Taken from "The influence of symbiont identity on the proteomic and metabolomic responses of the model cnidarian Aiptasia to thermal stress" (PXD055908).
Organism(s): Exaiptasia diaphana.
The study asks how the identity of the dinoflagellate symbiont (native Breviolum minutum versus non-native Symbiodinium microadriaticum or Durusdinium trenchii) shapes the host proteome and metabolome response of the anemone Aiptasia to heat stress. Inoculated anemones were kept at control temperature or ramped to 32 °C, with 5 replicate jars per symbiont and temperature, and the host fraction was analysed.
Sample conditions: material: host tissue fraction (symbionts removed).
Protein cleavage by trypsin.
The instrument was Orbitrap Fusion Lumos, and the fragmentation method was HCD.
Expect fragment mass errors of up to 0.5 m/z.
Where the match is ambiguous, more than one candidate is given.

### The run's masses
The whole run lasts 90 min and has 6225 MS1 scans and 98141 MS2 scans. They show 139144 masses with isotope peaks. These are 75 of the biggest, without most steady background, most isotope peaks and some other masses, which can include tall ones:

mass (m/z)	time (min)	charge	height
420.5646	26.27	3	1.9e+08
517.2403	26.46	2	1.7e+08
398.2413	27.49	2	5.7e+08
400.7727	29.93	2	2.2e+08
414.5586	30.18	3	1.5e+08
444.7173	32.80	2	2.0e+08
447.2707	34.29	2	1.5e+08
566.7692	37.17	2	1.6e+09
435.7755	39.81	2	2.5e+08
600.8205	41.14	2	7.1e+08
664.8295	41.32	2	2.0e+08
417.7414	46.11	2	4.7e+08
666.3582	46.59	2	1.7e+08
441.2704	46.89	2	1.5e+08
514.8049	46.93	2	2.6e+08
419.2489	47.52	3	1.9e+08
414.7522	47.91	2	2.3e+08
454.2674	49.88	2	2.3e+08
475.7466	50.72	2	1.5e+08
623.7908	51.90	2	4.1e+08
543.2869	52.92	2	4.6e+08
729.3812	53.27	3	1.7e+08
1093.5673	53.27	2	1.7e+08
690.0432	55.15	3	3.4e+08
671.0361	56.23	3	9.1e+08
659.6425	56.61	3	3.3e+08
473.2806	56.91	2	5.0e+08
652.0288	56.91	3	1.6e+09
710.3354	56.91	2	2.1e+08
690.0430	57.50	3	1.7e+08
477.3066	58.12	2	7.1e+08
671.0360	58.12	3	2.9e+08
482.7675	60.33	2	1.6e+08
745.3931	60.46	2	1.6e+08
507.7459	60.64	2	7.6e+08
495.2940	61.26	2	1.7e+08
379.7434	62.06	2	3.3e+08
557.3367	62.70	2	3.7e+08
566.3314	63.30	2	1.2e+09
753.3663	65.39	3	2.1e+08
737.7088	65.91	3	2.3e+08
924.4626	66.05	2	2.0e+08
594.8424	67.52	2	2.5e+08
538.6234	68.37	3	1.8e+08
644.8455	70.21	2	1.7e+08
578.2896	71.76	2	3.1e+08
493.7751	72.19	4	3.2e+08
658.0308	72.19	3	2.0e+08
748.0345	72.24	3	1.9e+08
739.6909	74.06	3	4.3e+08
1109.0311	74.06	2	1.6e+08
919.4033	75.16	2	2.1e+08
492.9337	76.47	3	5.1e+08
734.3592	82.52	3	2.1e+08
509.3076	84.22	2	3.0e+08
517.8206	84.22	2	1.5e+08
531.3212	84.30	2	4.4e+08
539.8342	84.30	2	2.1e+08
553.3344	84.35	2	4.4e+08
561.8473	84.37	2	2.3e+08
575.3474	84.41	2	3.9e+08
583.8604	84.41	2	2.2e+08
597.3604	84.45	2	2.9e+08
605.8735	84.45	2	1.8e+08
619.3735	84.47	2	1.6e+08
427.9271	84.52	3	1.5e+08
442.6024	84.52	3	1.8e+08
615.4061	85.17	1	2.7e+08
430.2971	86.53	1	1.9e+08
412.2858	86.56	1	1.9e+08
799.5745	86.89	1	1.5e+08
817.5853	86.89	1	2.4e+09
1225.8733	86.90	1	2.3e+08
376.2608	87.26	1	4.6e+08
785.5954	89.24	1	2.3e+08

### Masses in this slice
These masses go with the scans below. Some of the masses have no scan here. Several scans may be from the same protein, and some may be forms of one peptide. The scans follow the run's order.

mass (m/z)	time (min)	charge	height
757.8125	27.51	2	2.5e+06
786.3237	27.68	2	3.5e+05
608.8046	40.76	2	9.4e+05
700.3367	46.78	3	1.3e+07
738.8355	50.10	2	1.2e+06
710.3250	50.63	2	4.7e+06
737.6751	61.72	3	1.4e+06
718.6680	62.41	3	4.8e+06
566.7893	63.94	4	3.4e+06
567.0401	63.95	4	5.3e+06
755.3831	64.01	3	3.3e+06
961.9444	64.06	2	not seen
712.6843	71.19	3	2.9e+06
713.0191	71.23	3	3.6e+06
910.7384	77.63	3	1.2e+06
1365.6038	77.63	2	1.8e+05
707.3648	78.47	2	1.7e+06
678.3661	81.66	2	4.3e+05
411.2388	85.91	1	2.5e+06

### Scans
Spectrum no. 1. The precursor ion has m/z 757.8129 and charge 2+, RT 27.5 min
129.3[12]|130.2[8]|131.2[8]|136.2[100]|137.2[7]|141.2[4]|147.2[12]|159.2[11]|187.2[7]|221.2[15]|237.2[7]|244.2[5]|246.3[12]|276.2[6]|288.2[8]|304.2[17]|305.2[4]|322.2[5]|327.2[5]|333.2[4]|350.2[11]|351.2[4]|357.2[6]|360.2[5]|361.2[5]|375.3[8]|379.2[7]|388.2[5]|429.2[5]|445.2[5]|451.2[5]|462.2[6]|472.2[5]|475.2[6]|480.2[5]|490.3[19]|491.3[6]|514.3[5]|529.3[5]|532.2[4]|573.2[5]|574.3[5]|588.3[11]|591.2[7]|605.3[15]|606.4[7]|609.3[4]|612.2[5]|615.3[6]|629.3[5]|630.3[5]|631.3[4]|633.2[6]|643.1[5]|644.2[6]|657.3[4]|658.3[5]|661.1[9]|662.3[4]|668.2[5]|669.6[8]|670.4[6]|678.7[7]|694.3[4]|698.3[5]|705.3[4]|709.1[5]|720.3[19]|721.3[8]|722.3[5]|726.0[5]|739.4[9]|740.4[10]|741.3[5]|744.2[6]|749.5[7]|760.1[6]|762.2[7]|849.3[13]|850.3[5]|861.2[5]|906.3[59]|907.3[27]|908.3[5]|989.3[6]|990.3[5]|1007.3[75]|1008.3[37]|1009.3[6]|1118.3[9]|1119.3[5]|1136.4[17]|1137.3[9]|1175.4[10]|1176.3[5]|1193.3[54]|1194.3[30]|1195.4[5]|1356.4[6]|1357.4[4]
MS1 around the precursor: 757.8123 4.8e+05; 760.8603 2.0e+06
Ion assignments: {"y1": 147.2, "y2": 246.3, "y3": 375.3, "y4": 490.3, "y5": 605.3, "y6": 720.3, "y7": 849.3, "y8": 906.3, "y9": 1007.3, "y10": 1136.4, "y11": 1193.3, "y12": 1356.4, "b2": 159.2, "b3": 322.2, "b4": 379.2, "b6": 609.3, "y3-H2O": 357.2, "y4-H2O": 472.2, "y9-H2O": 989.3, "y10-H2O": 1118.3, "y11-H2O": 1175.4, "b3-H2O": 304.2, "b4-H2O": 361.2, "b6-H2O": 591.2, "a5": 480.2, "y11-H2O++ or y5-NH3": 588.3, "imm. Y": 136.2, "y4 iso1": 491.3, "y5 iso1": 606.4, "y6 iso1": 721.3, "y7 iso1": 850.3, "y8 iso1": 907.3, "y9 iso1": 1008.3, "y10-H2O iso1": 1119.3, "y10 iso1": 1137.3, "y11 iso1": 1194.3, "y12 iso1": 1357.4}
What it could be:
1) GTYGETGEDDDEVK 99%

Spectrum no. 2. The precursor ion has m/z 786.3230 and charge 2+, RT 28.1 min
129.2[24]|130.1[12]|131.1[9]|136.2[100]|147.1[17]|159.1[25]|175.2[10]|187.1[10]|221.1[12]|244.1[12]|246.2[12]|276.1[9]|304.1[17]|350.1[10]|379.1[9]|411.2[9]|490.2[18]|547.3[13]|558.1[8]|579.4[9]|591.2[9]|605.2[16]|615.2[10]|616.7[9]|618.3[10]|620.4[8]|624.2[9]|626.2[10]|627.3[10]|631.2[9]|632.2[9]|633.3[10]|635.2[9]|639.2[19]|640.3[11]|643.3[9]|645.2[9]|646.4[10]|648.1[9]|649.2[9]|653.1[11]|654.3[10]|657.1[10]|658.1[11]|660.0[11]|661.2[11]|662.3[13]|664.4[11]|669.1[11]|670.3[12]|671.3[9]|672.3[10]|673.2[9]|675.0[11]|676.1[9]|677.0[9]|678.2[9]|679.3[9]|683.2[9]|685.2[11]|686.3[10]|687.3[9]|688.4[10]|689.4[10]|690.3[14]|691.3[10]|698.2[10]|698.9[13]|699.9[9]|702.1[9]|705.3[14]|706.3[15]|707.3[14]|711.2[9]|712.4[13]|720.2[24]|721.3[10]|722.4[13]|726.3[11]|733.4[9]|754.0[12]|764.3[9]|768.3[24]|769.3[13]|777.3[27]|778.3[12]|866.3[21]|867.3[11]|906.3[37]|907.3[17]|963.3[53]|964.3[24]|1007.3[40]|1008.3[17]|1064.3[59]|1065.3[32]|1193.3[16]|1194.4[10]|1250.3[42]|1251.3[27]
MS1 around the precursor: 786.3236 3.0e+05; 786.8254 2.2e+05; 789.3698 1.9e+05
Ion assignments: {"y1": 147.1, "y2": 246.2, "y4": 547.3, "y5": 662.3, "y7": 906.3, "y8": 963.3, "y9": 1064.3, "y10": 1193.3, "y11": 1250.3, "b2": 159.1, "b4": 379.1, "y5-NH3": 645.2, "b3-H2O": 304.1, "b5-H2O": 490.2, "b6-H2O": 591.2, "b7-H2O": 648.1, "b10-H2O": 1007.3, "imm. Y": 136.2, "y7 iso1": 907.3, "y8 iso1": 964.3, "b10-H2O iso1": 1008.3, "y9 iso1": 1065.3, "y10 iso1": 1194.4, "y11 iso1": 1251.3}
What it could be:
1) GTYGETGEDDDE[+57.0215]VK 30%
2) GTYGETGEDDD[+57.0215]EVK 30%
3) GTYGETGEDD[+57.0215]DEVK 5%
4) GTYGE[+57.0215]TGEDDDEVK 5%
The site of the modification is ambiguous.

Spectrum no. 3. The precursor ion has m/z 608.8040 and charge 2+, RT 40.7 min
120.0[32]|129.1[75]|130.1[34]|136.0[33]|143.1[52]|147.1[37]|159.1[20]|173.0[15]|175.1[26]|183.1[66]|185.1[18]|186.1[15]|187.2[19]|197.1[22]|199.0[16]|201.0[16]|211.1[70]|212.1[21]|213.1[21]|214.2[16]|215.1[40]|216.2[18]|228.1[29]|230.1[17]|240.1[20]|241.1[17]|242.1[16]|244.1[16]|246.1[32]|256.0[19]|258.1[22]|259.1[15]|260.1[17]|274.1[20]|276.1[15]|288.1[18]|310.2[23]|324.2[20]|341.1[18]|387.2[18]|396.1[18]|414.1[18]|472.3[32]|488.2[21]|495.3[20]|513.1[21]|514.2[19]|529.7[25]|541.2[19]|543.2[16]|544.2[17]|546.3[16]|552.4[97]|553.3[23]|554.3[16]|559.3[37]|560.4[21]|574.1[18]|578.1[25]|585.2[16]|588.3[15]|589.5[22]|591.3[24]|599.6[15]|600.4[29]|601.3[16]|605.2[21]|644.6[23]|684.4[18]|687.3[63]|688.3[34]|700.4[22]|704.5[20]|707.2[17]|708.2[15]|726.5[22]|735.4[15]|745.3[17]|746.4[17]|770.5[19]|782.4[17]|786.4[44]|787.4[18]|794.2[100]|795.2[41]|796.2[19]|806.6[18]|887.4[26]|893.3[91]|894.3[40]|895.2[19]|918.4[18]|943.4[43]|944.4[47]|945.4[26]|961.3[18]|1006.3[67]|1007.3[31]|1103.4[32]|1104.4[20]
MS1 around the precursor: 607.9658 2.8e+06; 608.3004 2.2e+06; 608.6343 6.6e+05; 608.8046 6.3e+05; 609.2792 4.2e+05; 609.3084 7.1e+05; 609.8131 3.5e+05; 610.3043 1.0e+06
Ion assignments: {"y1": 175.1, "y4": 578.1, "y5": 707.2, "y6": 794.2, "y7": 893.3, "y8": 1006.3, "y9": 1103.4, "y9++": 552.4, "b2": 211.1, "b3": 324.2, "a2": 183.1, "y6 iso1": 795.2, "y7 iso1": 894.3, "y8 iso1": 1007.3, "y9 iso1": 1104.4}
What it could be:
1) IPLVSENEC[+57.0215]R 99%

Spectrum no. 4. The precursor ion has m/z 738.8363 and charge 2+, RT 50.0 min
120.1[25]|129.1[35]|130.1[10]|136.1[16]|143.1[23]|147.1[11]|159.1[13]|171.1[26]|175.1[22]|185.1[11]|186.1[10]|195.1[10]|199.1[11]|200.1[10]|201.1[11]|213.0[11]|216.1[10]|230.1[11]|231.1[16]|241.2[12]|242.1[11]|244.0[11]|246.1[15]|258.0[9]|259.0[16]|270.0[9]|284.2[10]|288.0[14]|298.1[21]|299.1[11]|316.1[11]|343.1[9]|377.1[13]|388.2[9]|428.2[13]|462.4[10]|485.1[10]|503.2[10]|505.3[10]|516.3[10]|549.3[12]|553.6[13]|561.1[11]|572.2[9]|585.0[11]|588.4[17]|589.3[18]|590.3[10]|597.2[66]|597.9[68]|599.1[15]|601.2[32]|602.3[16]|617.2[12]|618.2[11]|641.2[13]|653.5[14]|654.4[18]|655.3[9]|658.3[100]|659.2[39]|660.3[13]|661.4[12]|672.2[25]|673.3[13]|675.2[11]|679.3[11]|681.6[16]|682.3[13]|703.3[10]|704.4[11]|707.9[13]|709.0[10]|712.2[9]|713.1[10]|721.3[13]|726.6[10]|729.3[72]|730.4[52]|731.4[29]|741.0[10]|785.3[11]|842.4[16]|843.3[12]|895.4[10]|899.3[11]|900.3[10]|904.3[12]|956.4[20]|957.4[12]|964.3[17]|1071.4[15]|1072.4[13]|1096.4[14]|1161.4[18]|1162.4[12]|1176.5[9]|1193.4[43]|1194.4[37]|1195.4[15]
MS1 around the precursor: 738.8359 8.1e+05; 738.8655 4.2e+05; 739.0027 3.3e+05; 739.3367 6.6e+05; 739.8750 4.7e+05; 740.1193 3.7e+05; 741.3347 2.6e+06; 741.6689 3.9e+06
Ion assignments: {"y1": 175.1, "y2": 246.1, "y4": 561.1, "y5": 658.3, "y6": 729.3, "y7": 842.4, "y8": 956.4, "y9": 1071.4, "b2": 259.0, "y5-NH3": 641.2, "b3-H2O": 388.2, "b4-H2O": 503.2, "b5-H2O": 617.2, "b8-NH3": 899.3, "a2": 231.1, "imm. F": 120.1, "y5 iso1": 659.2, "y8 iso1": 957.4, "y9 iso1": 1072.4}
What it could be:
1) EEFDNLAPEE[+57.0215]AR 40%
2) EEFDNLAPE[+57.0215]EAR 35%
The site of the modification is ambiguous.

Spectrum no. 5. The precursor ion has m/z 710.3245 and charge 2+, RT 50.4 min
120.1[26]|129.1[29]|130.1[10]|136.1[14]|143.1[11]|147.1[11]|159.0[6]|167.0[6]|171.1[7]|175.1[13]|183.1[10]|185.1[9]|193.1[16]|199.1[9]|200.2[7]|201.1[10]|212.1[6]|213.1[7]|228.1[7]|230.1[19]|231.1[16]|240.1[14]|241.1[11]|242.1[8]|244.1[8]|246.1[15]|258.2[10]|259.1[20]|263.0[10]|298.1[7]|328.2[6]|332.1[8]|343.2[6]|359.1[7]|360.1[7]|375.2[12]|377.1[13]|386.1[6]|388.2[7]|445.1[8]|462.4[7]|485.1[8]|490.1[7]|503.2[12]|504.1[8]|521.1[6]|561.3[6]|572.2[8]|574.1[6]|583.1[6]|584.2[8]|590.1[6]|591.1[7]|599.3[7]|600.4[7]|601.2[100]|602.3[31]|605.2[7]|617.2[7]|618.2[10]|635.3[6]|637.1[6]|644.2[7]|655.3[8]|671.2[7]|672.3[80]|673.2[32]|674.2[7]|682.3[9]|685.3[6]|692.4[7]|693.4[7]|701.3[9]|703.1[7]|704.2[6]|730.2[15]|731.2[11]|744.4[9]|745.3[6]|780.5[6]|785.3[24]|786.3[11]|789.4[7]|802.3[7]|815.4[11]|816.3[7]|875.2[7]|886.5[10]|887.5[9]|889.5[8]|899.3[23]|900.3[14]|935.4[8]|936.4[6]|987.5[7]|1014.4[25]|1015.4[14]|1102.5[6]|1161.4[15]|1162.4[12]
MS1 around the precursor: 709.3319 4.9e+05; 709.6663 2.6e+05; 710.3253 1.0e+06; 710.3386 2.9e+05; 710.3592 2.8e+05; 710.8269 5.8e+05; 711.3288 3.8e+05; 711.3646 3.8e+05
Ion assignments: {"y1": 175.1, "y2": 246.1, "y3": 375.2, "y5": 601.2, "y6": 672.3, "y7": 785.3, "y9": 1014.4, "y10": 1161.4, "b2": 259.1, "b4": 521.1, "y2-H2O": 228.1, "y5-H2O": 583.1, "y5-NH3": 584.2, "y6-NH3": 655.3, "b3-H2O": 388.2, "b4-H2O": 503.2, "b5-H2O": 617.2, "b5-NH3": 618.2, "b6-H2O": 730.2, "b7-NH3": 802.3, "y8 or b8-NH3": 899.3, "parent-H2O++": 701.3, "imm. F": 120.1, "y5 iso1": 602.3, "y6 iso1": 673.2, "y7 iso1": 786.3, "y9 iso1": 1015.4, "y10 iso1": 1162.4}
What it could be:
1) EEFDNLAPEEAR 99%

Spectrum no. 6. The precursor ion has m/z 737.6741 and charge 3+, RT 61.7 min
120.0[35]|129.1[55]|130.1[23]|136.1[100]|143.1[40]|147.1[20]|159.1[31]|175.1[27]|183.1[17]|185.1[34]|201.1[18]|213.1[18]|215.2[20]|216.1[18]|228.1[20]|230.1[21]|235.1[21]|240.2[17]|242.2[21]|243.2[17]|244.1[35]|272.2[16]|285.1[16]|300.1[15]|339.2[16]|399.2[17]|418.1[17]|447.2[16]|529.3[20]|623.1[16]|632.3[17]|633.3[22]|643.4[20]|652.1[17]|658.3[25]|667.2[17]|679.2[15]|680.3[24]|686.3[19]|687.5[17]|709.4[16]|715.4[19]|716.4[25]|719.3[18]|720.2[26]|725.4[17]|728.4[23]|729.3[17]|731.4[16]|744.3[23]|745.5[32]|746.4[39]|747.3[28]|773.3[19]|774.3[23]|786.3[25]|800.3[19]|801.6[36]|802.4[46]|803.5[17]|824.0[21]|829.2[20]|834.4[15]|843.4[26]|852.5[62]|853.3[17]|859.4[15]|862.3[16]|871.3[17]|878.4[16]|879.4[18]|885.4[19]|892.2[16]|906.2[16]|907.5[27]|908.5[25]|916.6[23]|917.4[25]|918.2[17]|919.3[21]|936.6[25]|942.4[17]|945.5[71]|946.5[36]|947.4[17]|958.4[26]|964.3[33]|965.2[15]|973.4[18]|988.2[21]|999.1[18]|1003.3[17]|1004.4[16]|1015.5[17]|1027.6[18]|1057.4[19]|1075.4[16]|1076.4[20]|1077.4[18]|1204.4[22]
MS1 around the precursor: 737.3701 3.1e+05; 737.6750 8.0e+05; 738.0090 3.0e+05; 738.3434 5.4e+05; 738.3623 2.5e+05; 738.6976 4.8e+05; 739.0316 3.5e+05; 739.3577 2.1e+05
Ion assignments: {"y1": 175.1, "y4": 529.3, "y5": 658.3, "y6": 786.3, "y7": 885.4, "y10++": 623.1, "y12++": 773.3, "y13++": 801.6, "y14++": 852.5, "y16++": 945.5, "b2": 159.1, "y2-H2O": 285.1, "imm. Y": 136.1}
What it could be:
1) GTYGETGED[+57.0215]DDEVKELLQR 15%
2) GTYGE[+57.0215]TGEDDDEVKELLQR 15%
3) GTYGETGE[+57.0215]DDDEVKELLQR 10%
4) GTYGETGEDDDEVKE[+57.0215]LLQR 10%
The site of the modification is ambiguous.

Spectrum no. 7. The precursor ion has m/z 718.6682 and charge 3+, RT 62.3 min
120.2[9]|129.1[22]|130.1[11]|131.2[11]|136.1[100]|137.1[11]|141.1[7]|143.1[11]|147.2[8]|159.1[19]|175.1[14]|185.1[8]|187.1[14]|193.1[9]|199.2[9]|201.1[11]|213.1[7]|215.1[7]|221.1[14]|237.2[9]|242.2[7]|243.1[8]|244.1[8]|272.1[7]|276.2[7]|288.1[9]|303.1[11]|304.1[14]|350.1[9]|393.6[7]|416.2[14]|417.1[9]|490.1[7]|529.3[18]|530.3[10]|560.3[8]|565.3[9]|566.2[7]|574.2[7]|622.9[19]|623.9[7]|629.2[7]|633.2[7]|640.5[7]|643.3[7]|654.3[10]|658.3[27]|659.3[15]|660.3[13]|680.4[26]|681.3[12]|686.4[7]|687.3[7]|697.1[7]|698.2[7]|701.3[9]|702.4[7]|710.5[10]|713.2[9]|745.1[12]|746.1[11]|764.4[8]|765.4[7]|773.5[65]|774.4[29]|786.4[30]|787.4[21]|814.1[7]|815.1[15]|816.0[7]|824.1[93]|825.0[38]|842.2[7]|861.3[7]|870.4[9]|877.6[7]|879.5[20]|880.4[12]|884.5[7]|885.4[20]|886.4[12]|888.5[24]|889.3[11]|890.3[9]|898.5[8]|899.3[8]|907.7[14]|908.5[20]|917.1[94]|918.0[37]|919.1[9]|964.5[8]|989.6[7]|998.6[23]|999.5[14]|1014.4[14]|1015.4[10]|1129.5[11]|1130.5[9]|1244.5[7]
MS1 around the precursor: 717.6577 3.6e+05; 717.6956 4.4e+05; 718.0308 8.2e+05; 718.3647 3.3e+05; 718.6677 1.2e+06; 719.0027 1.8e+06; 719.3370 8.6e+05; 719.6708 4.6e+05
Against scan 1, this peptide measures about 639.37 Da heavier. The peaks in common include scan 1's b2. Shifted by that mass: that scan's y1 to 786.4 (y6 here), y2 to 885.4 (y7 here), y3 to 1014.4 (y8 here), y4 to 1129.5 (y9 here), y5 to 1244.5 (y10 here).
Ion assignments: {"y1": 175.1, "y2": 303.1, "y3": 416.2, "y4": 529.3, "y5": 658.3, "y6": 786.4, "y6++": 393.6, "y7": 885.4, "y8": 1014.4, "y9": 1129.5, "y9++": 565.3, "y10": 1244.5, "y10++": 622.9, "y11++": 680.4, "y12++": 745.1, "y13++": 773.5, "y14++": 824.1, "y15++": 888.5, "y16++": 917.1, "y17++": 998.6, "b2": 159.1, "y13-H2O++": 764.4, "b2-H2O": 141.1, "b3-H2O": 304.1, "b5-H2O": 490.1, "imm. Y": 136.1, "y5 iso1": 659.3, "y7 iso1": 886.4, "y8 iso1": 1015.4, "y9 iso1": 1130.5}
What it could be:
1) GTYGETGEDDDEVKELLQR 99%

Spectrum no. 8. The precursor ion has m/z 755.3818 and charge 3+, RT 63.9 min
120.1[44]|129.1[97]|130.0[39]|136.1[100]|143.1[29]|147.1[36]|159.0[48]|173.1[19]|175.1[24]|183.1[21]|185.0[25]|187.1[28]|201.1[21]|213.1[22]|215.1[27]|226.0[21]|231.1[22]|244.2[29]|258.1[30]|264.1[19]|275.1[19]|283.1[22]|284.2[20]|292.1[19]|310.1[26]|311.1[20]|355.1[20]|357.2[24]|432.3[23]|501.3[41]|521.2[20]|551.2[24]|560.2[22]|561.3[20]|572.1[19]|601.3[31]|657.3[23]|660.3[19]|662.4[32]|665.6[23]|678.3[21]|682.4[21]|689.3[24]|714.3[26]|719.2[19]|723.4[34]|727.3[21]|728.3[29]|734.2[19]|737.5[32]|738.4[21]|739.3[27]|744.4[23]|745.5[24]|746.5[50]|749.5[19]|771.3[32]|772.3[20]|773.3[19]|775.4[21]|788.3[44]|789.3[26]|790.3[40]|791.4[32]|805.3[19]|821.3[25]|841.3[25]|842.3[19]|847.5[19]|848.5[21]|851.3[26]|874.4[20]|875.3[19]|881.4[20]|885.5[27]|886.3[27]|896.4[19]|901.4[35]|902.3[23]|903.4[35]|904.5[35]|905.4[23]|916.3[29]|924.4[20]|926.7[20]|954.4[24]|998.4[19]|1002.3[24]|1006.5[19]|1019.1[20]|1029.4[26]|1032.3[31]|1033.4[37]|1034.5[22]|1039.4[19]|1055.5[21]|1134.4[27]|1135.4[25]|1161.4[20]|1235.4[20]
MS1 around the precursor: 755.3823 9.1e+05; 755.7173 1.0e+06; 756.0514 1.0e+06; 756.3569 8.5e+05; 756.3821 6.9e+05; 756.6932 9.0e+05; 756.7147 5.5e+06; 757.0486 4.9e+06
Ion assignments: {"y1": 147.1, "y2": 275.1, "y4": 560.2, "y5": 689.3, "y6": 790.3, "y7": 903.4, "y8": 1032.3, "y9": 1161.4, "y11++": 682.4, "y12++": 739.3, "y16++": 924.4, "b2": 215.1, "b9": 901.4, "y2-NH3": 258.1, "y3-NH3": 357.2, "a2": 187.1, "b8 or b15++": 788.3, "parent-H2O+++": 749.5, "imm. W": 159.0, "b9 iso1": 902.3}
What it could be:
1) VDSDKDGAITTEELTEWVKK 99%

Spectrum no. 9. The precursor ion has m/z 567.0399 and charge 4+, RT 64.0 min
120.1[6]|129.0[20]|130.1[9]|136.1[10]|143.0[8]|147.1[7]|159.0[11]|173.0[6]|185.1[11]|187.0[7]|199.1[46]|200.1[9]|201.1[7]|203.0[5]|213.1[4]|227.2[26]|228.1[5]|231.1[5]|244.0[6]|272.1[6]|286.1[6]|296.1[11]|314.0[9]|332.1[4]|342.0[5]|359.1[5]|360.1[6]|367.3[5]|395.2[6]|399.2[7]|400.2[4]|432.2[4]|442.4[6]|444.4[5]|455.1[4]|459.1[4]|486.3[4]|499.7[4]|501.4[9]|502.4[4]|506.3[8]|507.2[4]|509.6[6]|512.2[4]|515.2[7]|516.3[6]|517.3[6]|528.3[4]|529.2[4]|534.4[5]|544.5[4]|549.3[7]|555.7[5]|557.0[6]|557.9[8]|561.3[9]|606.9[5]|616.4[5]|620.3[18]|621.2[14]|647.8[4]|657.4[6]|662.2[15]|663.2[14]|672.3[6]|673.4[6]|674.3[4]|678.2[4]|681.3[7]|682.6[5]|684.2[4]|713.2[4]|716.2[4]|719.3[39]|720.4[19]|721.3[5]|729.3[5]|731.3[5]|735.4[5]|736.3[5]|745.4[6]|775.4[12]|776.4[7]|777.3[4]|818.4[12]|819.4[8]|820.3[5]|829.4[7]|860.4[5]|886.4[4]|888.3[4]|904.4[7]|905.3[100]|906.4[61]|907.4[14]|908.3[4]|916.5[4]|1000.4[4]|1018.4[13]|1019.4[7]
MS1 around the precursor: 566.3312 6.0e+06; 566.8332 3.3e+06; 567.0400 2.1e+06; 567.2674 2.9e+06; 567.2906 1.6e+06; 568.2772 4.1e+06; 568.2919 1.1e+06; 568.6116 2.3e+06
Ion assignments: {"y1": 147.1, "y3": 432.2, "y4": 561.3, "y5": 662.2, "y6": 775.4, "y7": 904.4, "b6": 673.4, "b9": 916.5, "y1-H2O": 129.0, "b10-H2O++": 506.3, "imm. W": 159.0, "y6 iso1": 776.4}
What it could be:
1) KVDSDKDGAITTEELTEWVK as its M+1 isotope 99%

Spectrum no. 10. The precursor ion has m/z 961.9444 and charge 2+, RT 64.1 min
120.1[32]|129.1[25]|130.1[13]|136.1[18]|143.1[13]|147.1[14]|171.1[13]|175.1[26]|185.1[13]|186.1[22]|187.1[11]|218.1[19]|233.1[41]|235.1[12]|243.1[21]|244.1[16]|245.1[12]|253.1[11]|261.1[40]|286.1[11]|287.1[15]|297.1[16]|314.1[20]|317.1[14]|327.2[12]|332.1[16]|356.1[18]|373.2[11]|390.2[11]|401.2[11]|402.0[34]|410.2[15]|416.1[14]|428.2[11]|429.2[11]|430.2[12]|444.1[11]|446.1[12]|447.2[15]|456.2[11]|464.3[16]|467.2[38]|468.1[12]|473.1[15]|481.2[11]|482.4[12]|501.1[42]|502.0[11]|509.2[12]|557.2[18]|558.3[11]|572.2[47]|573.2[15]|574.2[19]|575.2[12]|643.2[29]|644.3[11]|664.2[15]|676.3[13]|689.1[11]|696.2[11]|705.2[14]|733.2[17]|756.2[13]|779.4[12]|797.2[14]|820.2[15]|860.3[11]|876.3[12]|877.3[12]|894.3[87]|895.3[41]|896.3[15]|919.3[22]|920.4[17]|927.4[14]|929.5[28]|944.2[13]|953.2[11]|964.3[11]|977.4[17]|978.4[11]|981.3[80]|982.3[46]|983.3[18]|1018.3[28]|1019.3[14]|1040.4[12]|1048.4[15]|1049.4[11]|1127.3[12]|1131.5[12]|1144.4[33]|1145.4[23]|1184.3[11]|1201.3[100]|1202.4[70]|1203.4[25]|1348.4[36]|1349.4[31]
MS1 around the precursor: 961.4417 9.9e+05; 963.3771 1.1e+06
Ion assignments: {"y1": 175.1, "y3": 467.2, "y5": 696.2, "y6": 797.2, "y7": 894.3, "y8": 981.3, "y9": 1144.4, "y10": 1201.3, "y11": 1348.4, "b2": 261.1, "b3": 332.1, "b4": 446.1, "b5": 574.2, "y2-H2O": 286.1, "y7-H2O": 876.3, "y8-NH3": 964.3, "b2-H2O": 243.1, "b3-H2O": 314.1, "b4-H2O": 428.2, "b5-NH3": 557.2, "a2": 233.1, "imm. Y": 136.1, "y3 iso1": 468.1, "y7 iso1": 895.3, "y8 iso1": 982.3, "y9 iso1": 1145.4, "y10 iso1": 1202.4, "y11 iso1": 1349.4}
What it could be:
1) FLANQFGYSPTNDYER as its M+1 isotope 95%

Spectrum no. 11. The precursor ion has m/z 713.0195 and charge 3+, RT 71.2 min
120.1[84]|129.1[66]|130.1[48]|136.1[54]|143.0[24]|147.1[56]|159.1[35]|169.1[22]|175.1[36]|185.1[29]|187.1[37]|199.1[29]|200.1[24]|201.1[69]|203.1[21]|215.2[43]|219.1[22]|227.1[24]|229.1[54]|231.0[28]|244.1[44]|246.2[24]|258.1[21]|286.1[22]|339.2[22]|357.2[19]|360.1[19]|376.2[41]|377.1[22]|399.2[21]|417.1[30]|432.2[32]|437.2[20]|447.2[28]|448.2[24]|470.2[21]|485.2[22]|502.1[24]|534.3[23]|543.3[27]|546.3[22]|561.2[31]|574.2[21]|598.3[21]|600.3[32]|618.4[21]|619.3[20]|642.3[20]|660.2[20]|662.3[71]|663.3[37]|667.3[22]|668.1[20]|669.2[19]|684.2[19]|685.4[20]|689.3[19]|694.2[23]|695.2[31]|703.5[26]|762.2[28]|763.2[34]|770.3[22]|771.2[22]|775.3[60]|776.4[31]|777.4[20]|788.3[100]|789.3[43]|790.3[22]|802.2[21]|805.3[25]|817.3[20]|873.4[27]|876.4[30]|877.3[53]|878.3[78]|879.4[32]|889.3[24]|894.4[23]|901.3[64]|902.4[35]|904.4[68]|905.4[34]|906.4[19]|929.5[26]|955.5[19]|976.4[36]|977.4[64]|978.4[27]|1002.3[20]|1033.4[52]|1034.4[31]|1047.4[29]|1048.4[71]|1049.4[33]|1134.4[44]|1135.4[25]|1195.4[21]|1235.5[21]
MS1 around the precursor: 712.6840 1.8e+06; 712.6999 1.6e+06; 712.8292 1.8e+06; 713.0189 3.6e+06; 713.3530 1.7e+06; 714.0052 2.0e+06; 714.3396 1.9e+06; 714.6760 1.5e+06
Ion assignments: {"y1": 147.1, "y2": 246.2, "y3": 432.2, "y4": 561.2, "y5": 662.3, "y6": 775.3, "y7": 904.4, "y8": 1033.4, "y9": 1134.4, "y10": 1235.5, "y10++": 618.4, "b4": 417.1, "b6": 660.2, "b9": 901.3, "b10": 1002.3, "b10++": 502.1, "b8-H2O": 770.3, "a2": 187.1, "a7": 689.3, "b11-H2O++ or y4-H2O": 543.3, "b8 or b15++": 788.3, "imm. W": 159.1, "y5 iso1": 663.3, "y6 iso1": 776.4, "b9 iso1": 902.4, "y7 iso1": 905.4, "y8 iso1": 1034.4, "y9 iso1": 1135.4}
What it could be:
1) VDSDKDGAITTEELTEWVK as its M+1 isotope 99%

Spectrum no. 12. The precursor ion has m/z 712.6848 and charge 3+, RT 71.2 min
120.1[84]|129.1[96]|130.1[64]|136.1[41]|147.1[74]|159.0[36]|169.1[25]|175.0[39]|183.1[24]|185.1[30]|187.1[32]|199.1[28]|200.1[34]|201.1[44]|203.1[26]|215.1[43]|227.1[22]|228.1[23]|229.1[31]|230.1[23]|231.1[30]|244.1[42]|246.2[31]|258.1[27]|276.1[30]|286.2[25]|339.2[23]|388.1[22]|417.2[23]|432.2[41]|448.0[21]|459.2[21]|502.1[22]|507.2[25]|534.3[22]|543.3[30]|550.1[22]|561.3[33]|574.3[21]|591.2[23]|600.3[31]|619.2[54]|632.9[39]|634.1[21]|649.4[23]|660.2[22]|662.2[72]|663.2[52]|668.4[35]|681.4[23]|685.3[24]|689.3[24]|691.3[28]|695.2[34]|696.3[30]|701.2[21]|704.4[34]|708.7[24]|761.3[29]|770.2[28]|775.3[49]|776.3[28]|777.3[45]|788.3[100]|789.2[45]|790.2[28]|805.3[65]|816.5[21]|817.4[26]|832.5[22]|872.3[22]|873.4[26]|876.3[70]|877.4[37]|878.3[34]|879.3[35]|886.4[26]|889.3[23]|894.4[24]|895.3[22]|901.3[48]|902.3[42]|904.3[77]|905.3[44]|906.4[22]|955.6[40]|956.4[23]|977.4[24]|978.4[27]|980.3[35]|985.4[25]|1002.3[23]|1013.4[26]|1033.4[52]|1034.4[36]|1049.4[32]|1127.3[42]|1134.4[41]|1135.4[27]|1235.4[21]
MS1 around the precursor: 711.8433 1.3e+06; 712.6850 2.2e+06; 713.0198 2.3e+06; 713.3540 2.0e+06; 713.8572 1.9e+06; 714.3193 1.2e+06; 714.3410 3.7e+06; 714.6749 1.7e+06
Against scan 8, this peptide measures about 128.09 Da lighter. Recurring here: that scan's b2, b9 and y1. Moved by the same mass: scan 8's y4 to 432.2 (y3 here), y5 to 561.3 (y4 here), y6 to 662.2 (y5 here), y7 to 775.3 (y6 here), y8 to 904.3 (y7 here).
Ion assignments: {"y1": 147.1, "y2": 246.2, "y3": 432.2, "y4": 561.3, "y5": 662.2, "y6": 775.3, "y6++": 388.1, "y7": 904.3, "y8": 1033.4, "y9": 1134.4, "y10": 1235.4, "b2": 215.1, "b4": 417.2, "b6": 660.2, "b9": 901.3, "b10": 1002.3, "b10++": 502.1, "b13++": 681.4, "y7-H2O": 886.4, "b8-H2O": 770.2, "b15++ or b8": 788.3, "imm. W": 159.0, "y6 iso1": 776.3, "y7 iso1": 905.3, "y8 iso1": 1034.4, "y9 iso1": 1135.4}
What it could be:
1) VDSDKDGAITTEELTEWVK 99%

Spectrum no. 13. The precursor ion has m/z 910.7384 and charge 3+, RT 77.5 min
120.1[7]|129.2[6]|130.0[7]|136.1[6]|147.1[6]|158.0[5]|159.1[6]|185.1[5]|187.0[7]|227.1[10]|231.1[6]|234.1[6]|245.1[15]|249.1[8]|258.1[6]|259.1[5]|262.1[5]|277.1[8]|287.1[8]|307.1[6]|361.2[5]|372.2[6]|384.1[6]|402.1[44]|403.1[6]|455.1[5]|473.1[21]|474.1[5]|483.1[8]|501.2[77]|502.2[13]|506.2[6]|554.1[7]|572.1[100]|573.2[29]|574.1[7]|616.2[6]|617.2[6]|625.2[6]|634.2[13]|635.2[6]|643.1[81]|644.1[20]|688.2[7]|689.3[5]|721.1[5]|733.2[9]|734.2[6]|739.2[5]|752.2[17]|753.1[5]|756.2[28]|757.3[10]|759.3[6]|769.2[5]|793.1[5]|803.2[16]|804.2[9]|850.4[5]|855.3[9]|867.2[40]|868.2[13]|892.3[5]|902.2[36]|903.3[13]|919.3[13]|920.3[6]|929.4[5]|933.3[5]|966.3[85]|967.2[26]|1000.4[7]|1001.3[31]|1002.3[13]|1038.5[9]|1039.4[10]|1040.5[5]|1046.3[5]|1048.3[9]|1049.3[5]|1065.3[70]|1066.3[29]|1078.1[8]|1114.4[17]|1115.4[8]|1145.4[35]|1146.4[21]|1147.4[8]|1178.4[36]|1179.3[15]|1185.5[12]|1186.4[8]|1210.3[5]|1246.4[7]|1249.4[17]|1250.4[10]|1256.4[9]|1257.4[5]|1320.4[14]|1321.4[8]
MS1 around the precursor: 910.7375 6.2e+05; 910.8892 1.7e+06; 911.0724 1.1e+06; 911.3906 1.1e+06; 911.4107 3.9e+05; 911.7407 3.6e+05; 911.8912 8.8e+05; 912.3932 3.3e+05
Ion assignments: {"y1": 147.1, "y4": 506.2, "y5": 634.2, "y6": 733.2, "y7": 919.3, "y8": 1048.3, "y9": 1145.4, "y13++": 752.2, "y18++": 1078.1, "b2": 277.1, "b11++": 643.1, "y1-H2O": 129.2, "y2-NH3": 231.1, "y5-H2O": 616.2, "b3-H2O": 372.2, "a2": 249.1, "imm. F": 120.1, "imm. Y": 136.1, "imm. W": 159.1, "y5 iso1": 635.2, "y7 iso1": 920.3, "y8 iso1": 1049.3, "y9 iso1": 1146.4}
What it could be:
1) EFLGEYTEEEGAETPEWVQEETK 90%

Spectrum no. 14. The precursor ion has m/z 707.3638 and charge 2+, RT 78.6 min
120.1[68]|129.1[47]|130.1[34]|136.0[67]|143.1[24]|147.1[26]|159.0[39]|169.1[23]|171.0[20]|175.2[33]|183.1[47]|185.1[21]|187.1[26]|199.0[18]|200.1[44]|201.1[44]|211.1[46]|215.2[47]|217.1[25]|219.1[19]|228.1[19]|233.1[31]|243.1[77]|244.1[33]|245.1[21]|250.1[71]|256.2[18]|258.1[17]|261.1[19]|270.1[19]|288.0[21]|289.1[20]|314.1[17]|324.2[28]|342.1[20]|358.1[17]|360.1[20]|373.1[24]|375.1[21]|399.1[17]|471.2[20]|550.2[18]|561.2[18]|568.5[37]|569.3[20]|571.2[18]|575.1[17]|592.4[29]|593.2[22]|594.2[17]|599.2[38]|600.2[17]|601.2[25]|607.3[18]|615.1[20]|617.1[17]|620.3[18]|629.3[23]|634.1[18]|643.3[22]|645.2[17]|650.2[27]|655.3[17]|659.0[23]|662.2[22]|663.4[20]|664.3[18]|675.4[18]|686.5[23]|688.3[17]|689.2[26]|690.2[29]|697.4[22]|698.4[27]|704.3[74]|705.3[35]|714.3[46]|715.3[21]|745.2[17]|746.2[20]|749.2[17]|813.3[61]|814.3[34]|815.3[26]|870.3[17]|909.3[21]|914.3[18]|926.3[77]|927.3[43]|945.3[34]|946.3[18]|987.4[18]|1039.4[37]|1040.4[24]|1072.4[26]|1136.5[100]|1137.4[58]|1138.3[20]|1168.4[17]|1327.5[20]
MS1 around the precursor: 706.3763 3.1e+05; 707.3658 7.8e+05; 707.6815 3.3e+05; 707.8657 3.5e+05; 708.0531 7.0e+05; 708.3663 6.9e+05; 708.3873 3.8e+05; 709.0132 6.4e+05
Ion assignments: {"y1": 175.2, "y2": 289.1, "y4": 599.2, "y5": 714.3, "y6": 813.3, "y7": 926.3, "y8": 1039.4, "y9": 1136.5, "b3": 375.1, "b5": 601.2, "b2-NH3": 261.1, "b4-NH3": 471.2, "b8-NH3": 945.3, "a2": 250.1, "b3-NH3 or y5++": 358.1, "parent-H2O++": 698.4, "imm. F": 120.1, "imm. Y": 136.0, "y4 iso1": 600.2, "y5 iso1": 715.3, "y6 iso1": 814.3, "y7 iso1": 927.3, "b8-NH3 iso1": 946.3, "y8 iso1": 1040.4, "y9 iso1": 1137.4}
What it could be:
1) NYPLLVDFYNR 99%

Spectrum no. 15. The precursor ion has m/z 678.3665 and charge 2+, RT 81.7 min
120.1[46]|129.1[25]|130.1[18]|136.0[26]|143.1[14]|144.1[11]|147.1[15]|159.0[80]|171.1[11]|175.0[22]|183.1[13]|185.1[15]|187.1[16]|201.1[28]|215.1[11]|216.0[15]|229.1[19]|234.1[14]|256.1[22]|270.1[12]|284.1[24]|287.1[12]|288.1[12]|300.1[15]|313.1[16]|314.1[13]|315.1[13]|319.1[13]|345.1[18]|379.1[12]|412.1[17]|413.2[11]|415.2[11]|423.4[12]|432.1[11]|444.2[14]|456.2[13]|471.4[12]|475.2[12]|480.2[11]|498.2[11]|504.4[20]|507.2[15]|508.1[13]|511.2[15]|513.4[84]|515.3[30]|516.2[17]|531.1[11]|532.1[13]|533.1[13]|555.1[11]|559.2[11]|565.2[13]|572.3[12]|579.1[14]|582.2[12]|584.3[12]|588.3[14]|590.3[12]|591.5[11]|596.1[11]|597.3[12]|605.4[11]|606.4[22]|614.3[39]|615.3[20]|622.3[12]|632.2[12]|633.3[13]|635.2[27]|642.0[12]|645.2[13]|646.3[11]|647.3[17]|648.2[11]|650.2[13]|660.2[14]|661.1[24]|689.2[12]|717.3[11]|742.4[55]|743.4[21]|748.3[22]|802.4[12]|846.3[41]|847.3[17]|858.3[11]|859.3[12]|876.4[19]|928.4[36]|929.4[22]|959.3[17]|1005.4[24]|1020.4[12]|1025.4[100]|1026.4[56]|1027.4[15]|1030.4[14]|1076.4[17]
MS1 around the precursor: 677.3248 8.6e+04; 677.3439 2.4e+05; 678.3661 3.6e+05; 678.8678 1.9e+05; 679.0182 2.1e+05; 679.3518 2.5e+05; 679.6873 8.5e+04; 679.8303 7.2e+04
Ion assignments: {"y1": 175.0, "y3": 345.1, "y4": 444.2, "y5": 515.3, "y7": 742.4, "y8": 928.4, "y9": 1025.4, "y9++": 513.4, "y2-H2O": 270.1, "b3-H2O": 313.1, "b5-H2O": 596.1, "y6 or b5": 614.3, "imm. W": 159.0, "y7 iso1": 743.4, "y8 iso1": 929.4, "y9 iso1": 1026.4}
What it could be:
1) GSWPWQVAVGLR 99%

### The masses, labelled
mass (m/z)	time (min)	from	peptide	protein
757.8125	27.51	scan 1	GTYGETGEDDDEVK	Reticulocalbin-3 (A0A913Y6S9)
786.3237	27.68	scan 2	GTYGETGEDDDE[+57.0215]VK (only a guess)	Reticulocalbin-3 (A0A913Y6S9), if the peptide is right
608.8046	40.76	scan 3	IPLVSENEC[+57.0215]R	Peptidase S1 domain-containing protein (A0A913XZE8)
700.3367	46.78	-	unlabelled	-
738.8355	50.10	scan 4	EEFDNLAPEE[+57.0215]AR (only a guess)	Reticulocalbin-3 (A0A913Y6S9), if the peptide is right
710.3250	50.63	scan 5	EEFDNLAPEEAR	Reticulocalbin-3 (A0A913Y6S9)
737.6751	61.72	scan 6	GTYGETGED[+57.0215]DDEVKELLQR (only a guess)	Reticulocalbin-3 (A0A913Y6S9), if the peptide is right
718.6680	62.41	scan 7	GTYGETGEDDDEVKELLQR	Reticulocalbin-3 (A0A913Y6S9)
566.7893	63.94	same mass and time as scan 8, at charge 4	VDSDKDGAITTEELTEWVKK	Reticulocalbin-3 (A0A913Y6S9)
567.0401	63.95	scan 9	KVDSDKDGAITTEELTEWVK as its M+1 isotope	Reticulocalbin-3 (A0A913Y6S9)
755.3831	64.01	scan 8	VDSDKDGAITTEELTEWVKK	Reticulocalbin-3 (A0A913Y6S9)
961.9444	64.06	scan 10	FLANQFGYSPTNDYER as its M+1 isotope	Glutathione S-transferase (A0A913WUK5)
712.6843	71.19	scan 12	VDSDKDGAITTEELTEWVK	Reticulocalbin-3 (A0A913Y6S9)
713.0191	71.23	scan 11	VDSDKDGAITTEELTEWVK as its M+1 isotope	Reticulocalbin-3 (A0A913Y6S9)
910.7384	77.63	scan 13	EFLGEYTEEEGAETPEWVQEETK	Reticulocalbin-3 (A0A913Y6S9)
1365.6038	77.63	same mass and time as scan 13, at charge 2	EFLGEYTEEEGAETPEWVQEETK	Reticulocalbin-3 (A0A913Y6S9)
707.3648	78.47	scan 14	NYPLLVDFYNR	Glutathione S-transferase (A0A913WUK5)
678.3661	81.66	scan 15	GSWPWQVAVGLR	Peptidase S1 domain-containing protein (A0A913XZE8)
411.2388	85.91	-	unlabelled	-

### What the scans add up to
- Scans 1, 5, 7, 8, 9, 11, 12 and 13: 7 peptides of Reticulocalbin-3 (A0A913Y6S9). These scans cover residues 57-68, 77-97, 130-148 and 205-227 of its 308 residues. Scans 2, 4 and 6 may belong here too.
- Scans 3 and 15: 2 peptides of Peptidase S1 domain-containing protein (A0A913XZE8). These scans cover residues 42-53 and 183-192 of its 759 residues.
- Scans 10 and 14: 2 peptides of Glutathione S-transferase (A0A913WUK5). These scans cover residues 74-89 and 184-194 of its 217 residues.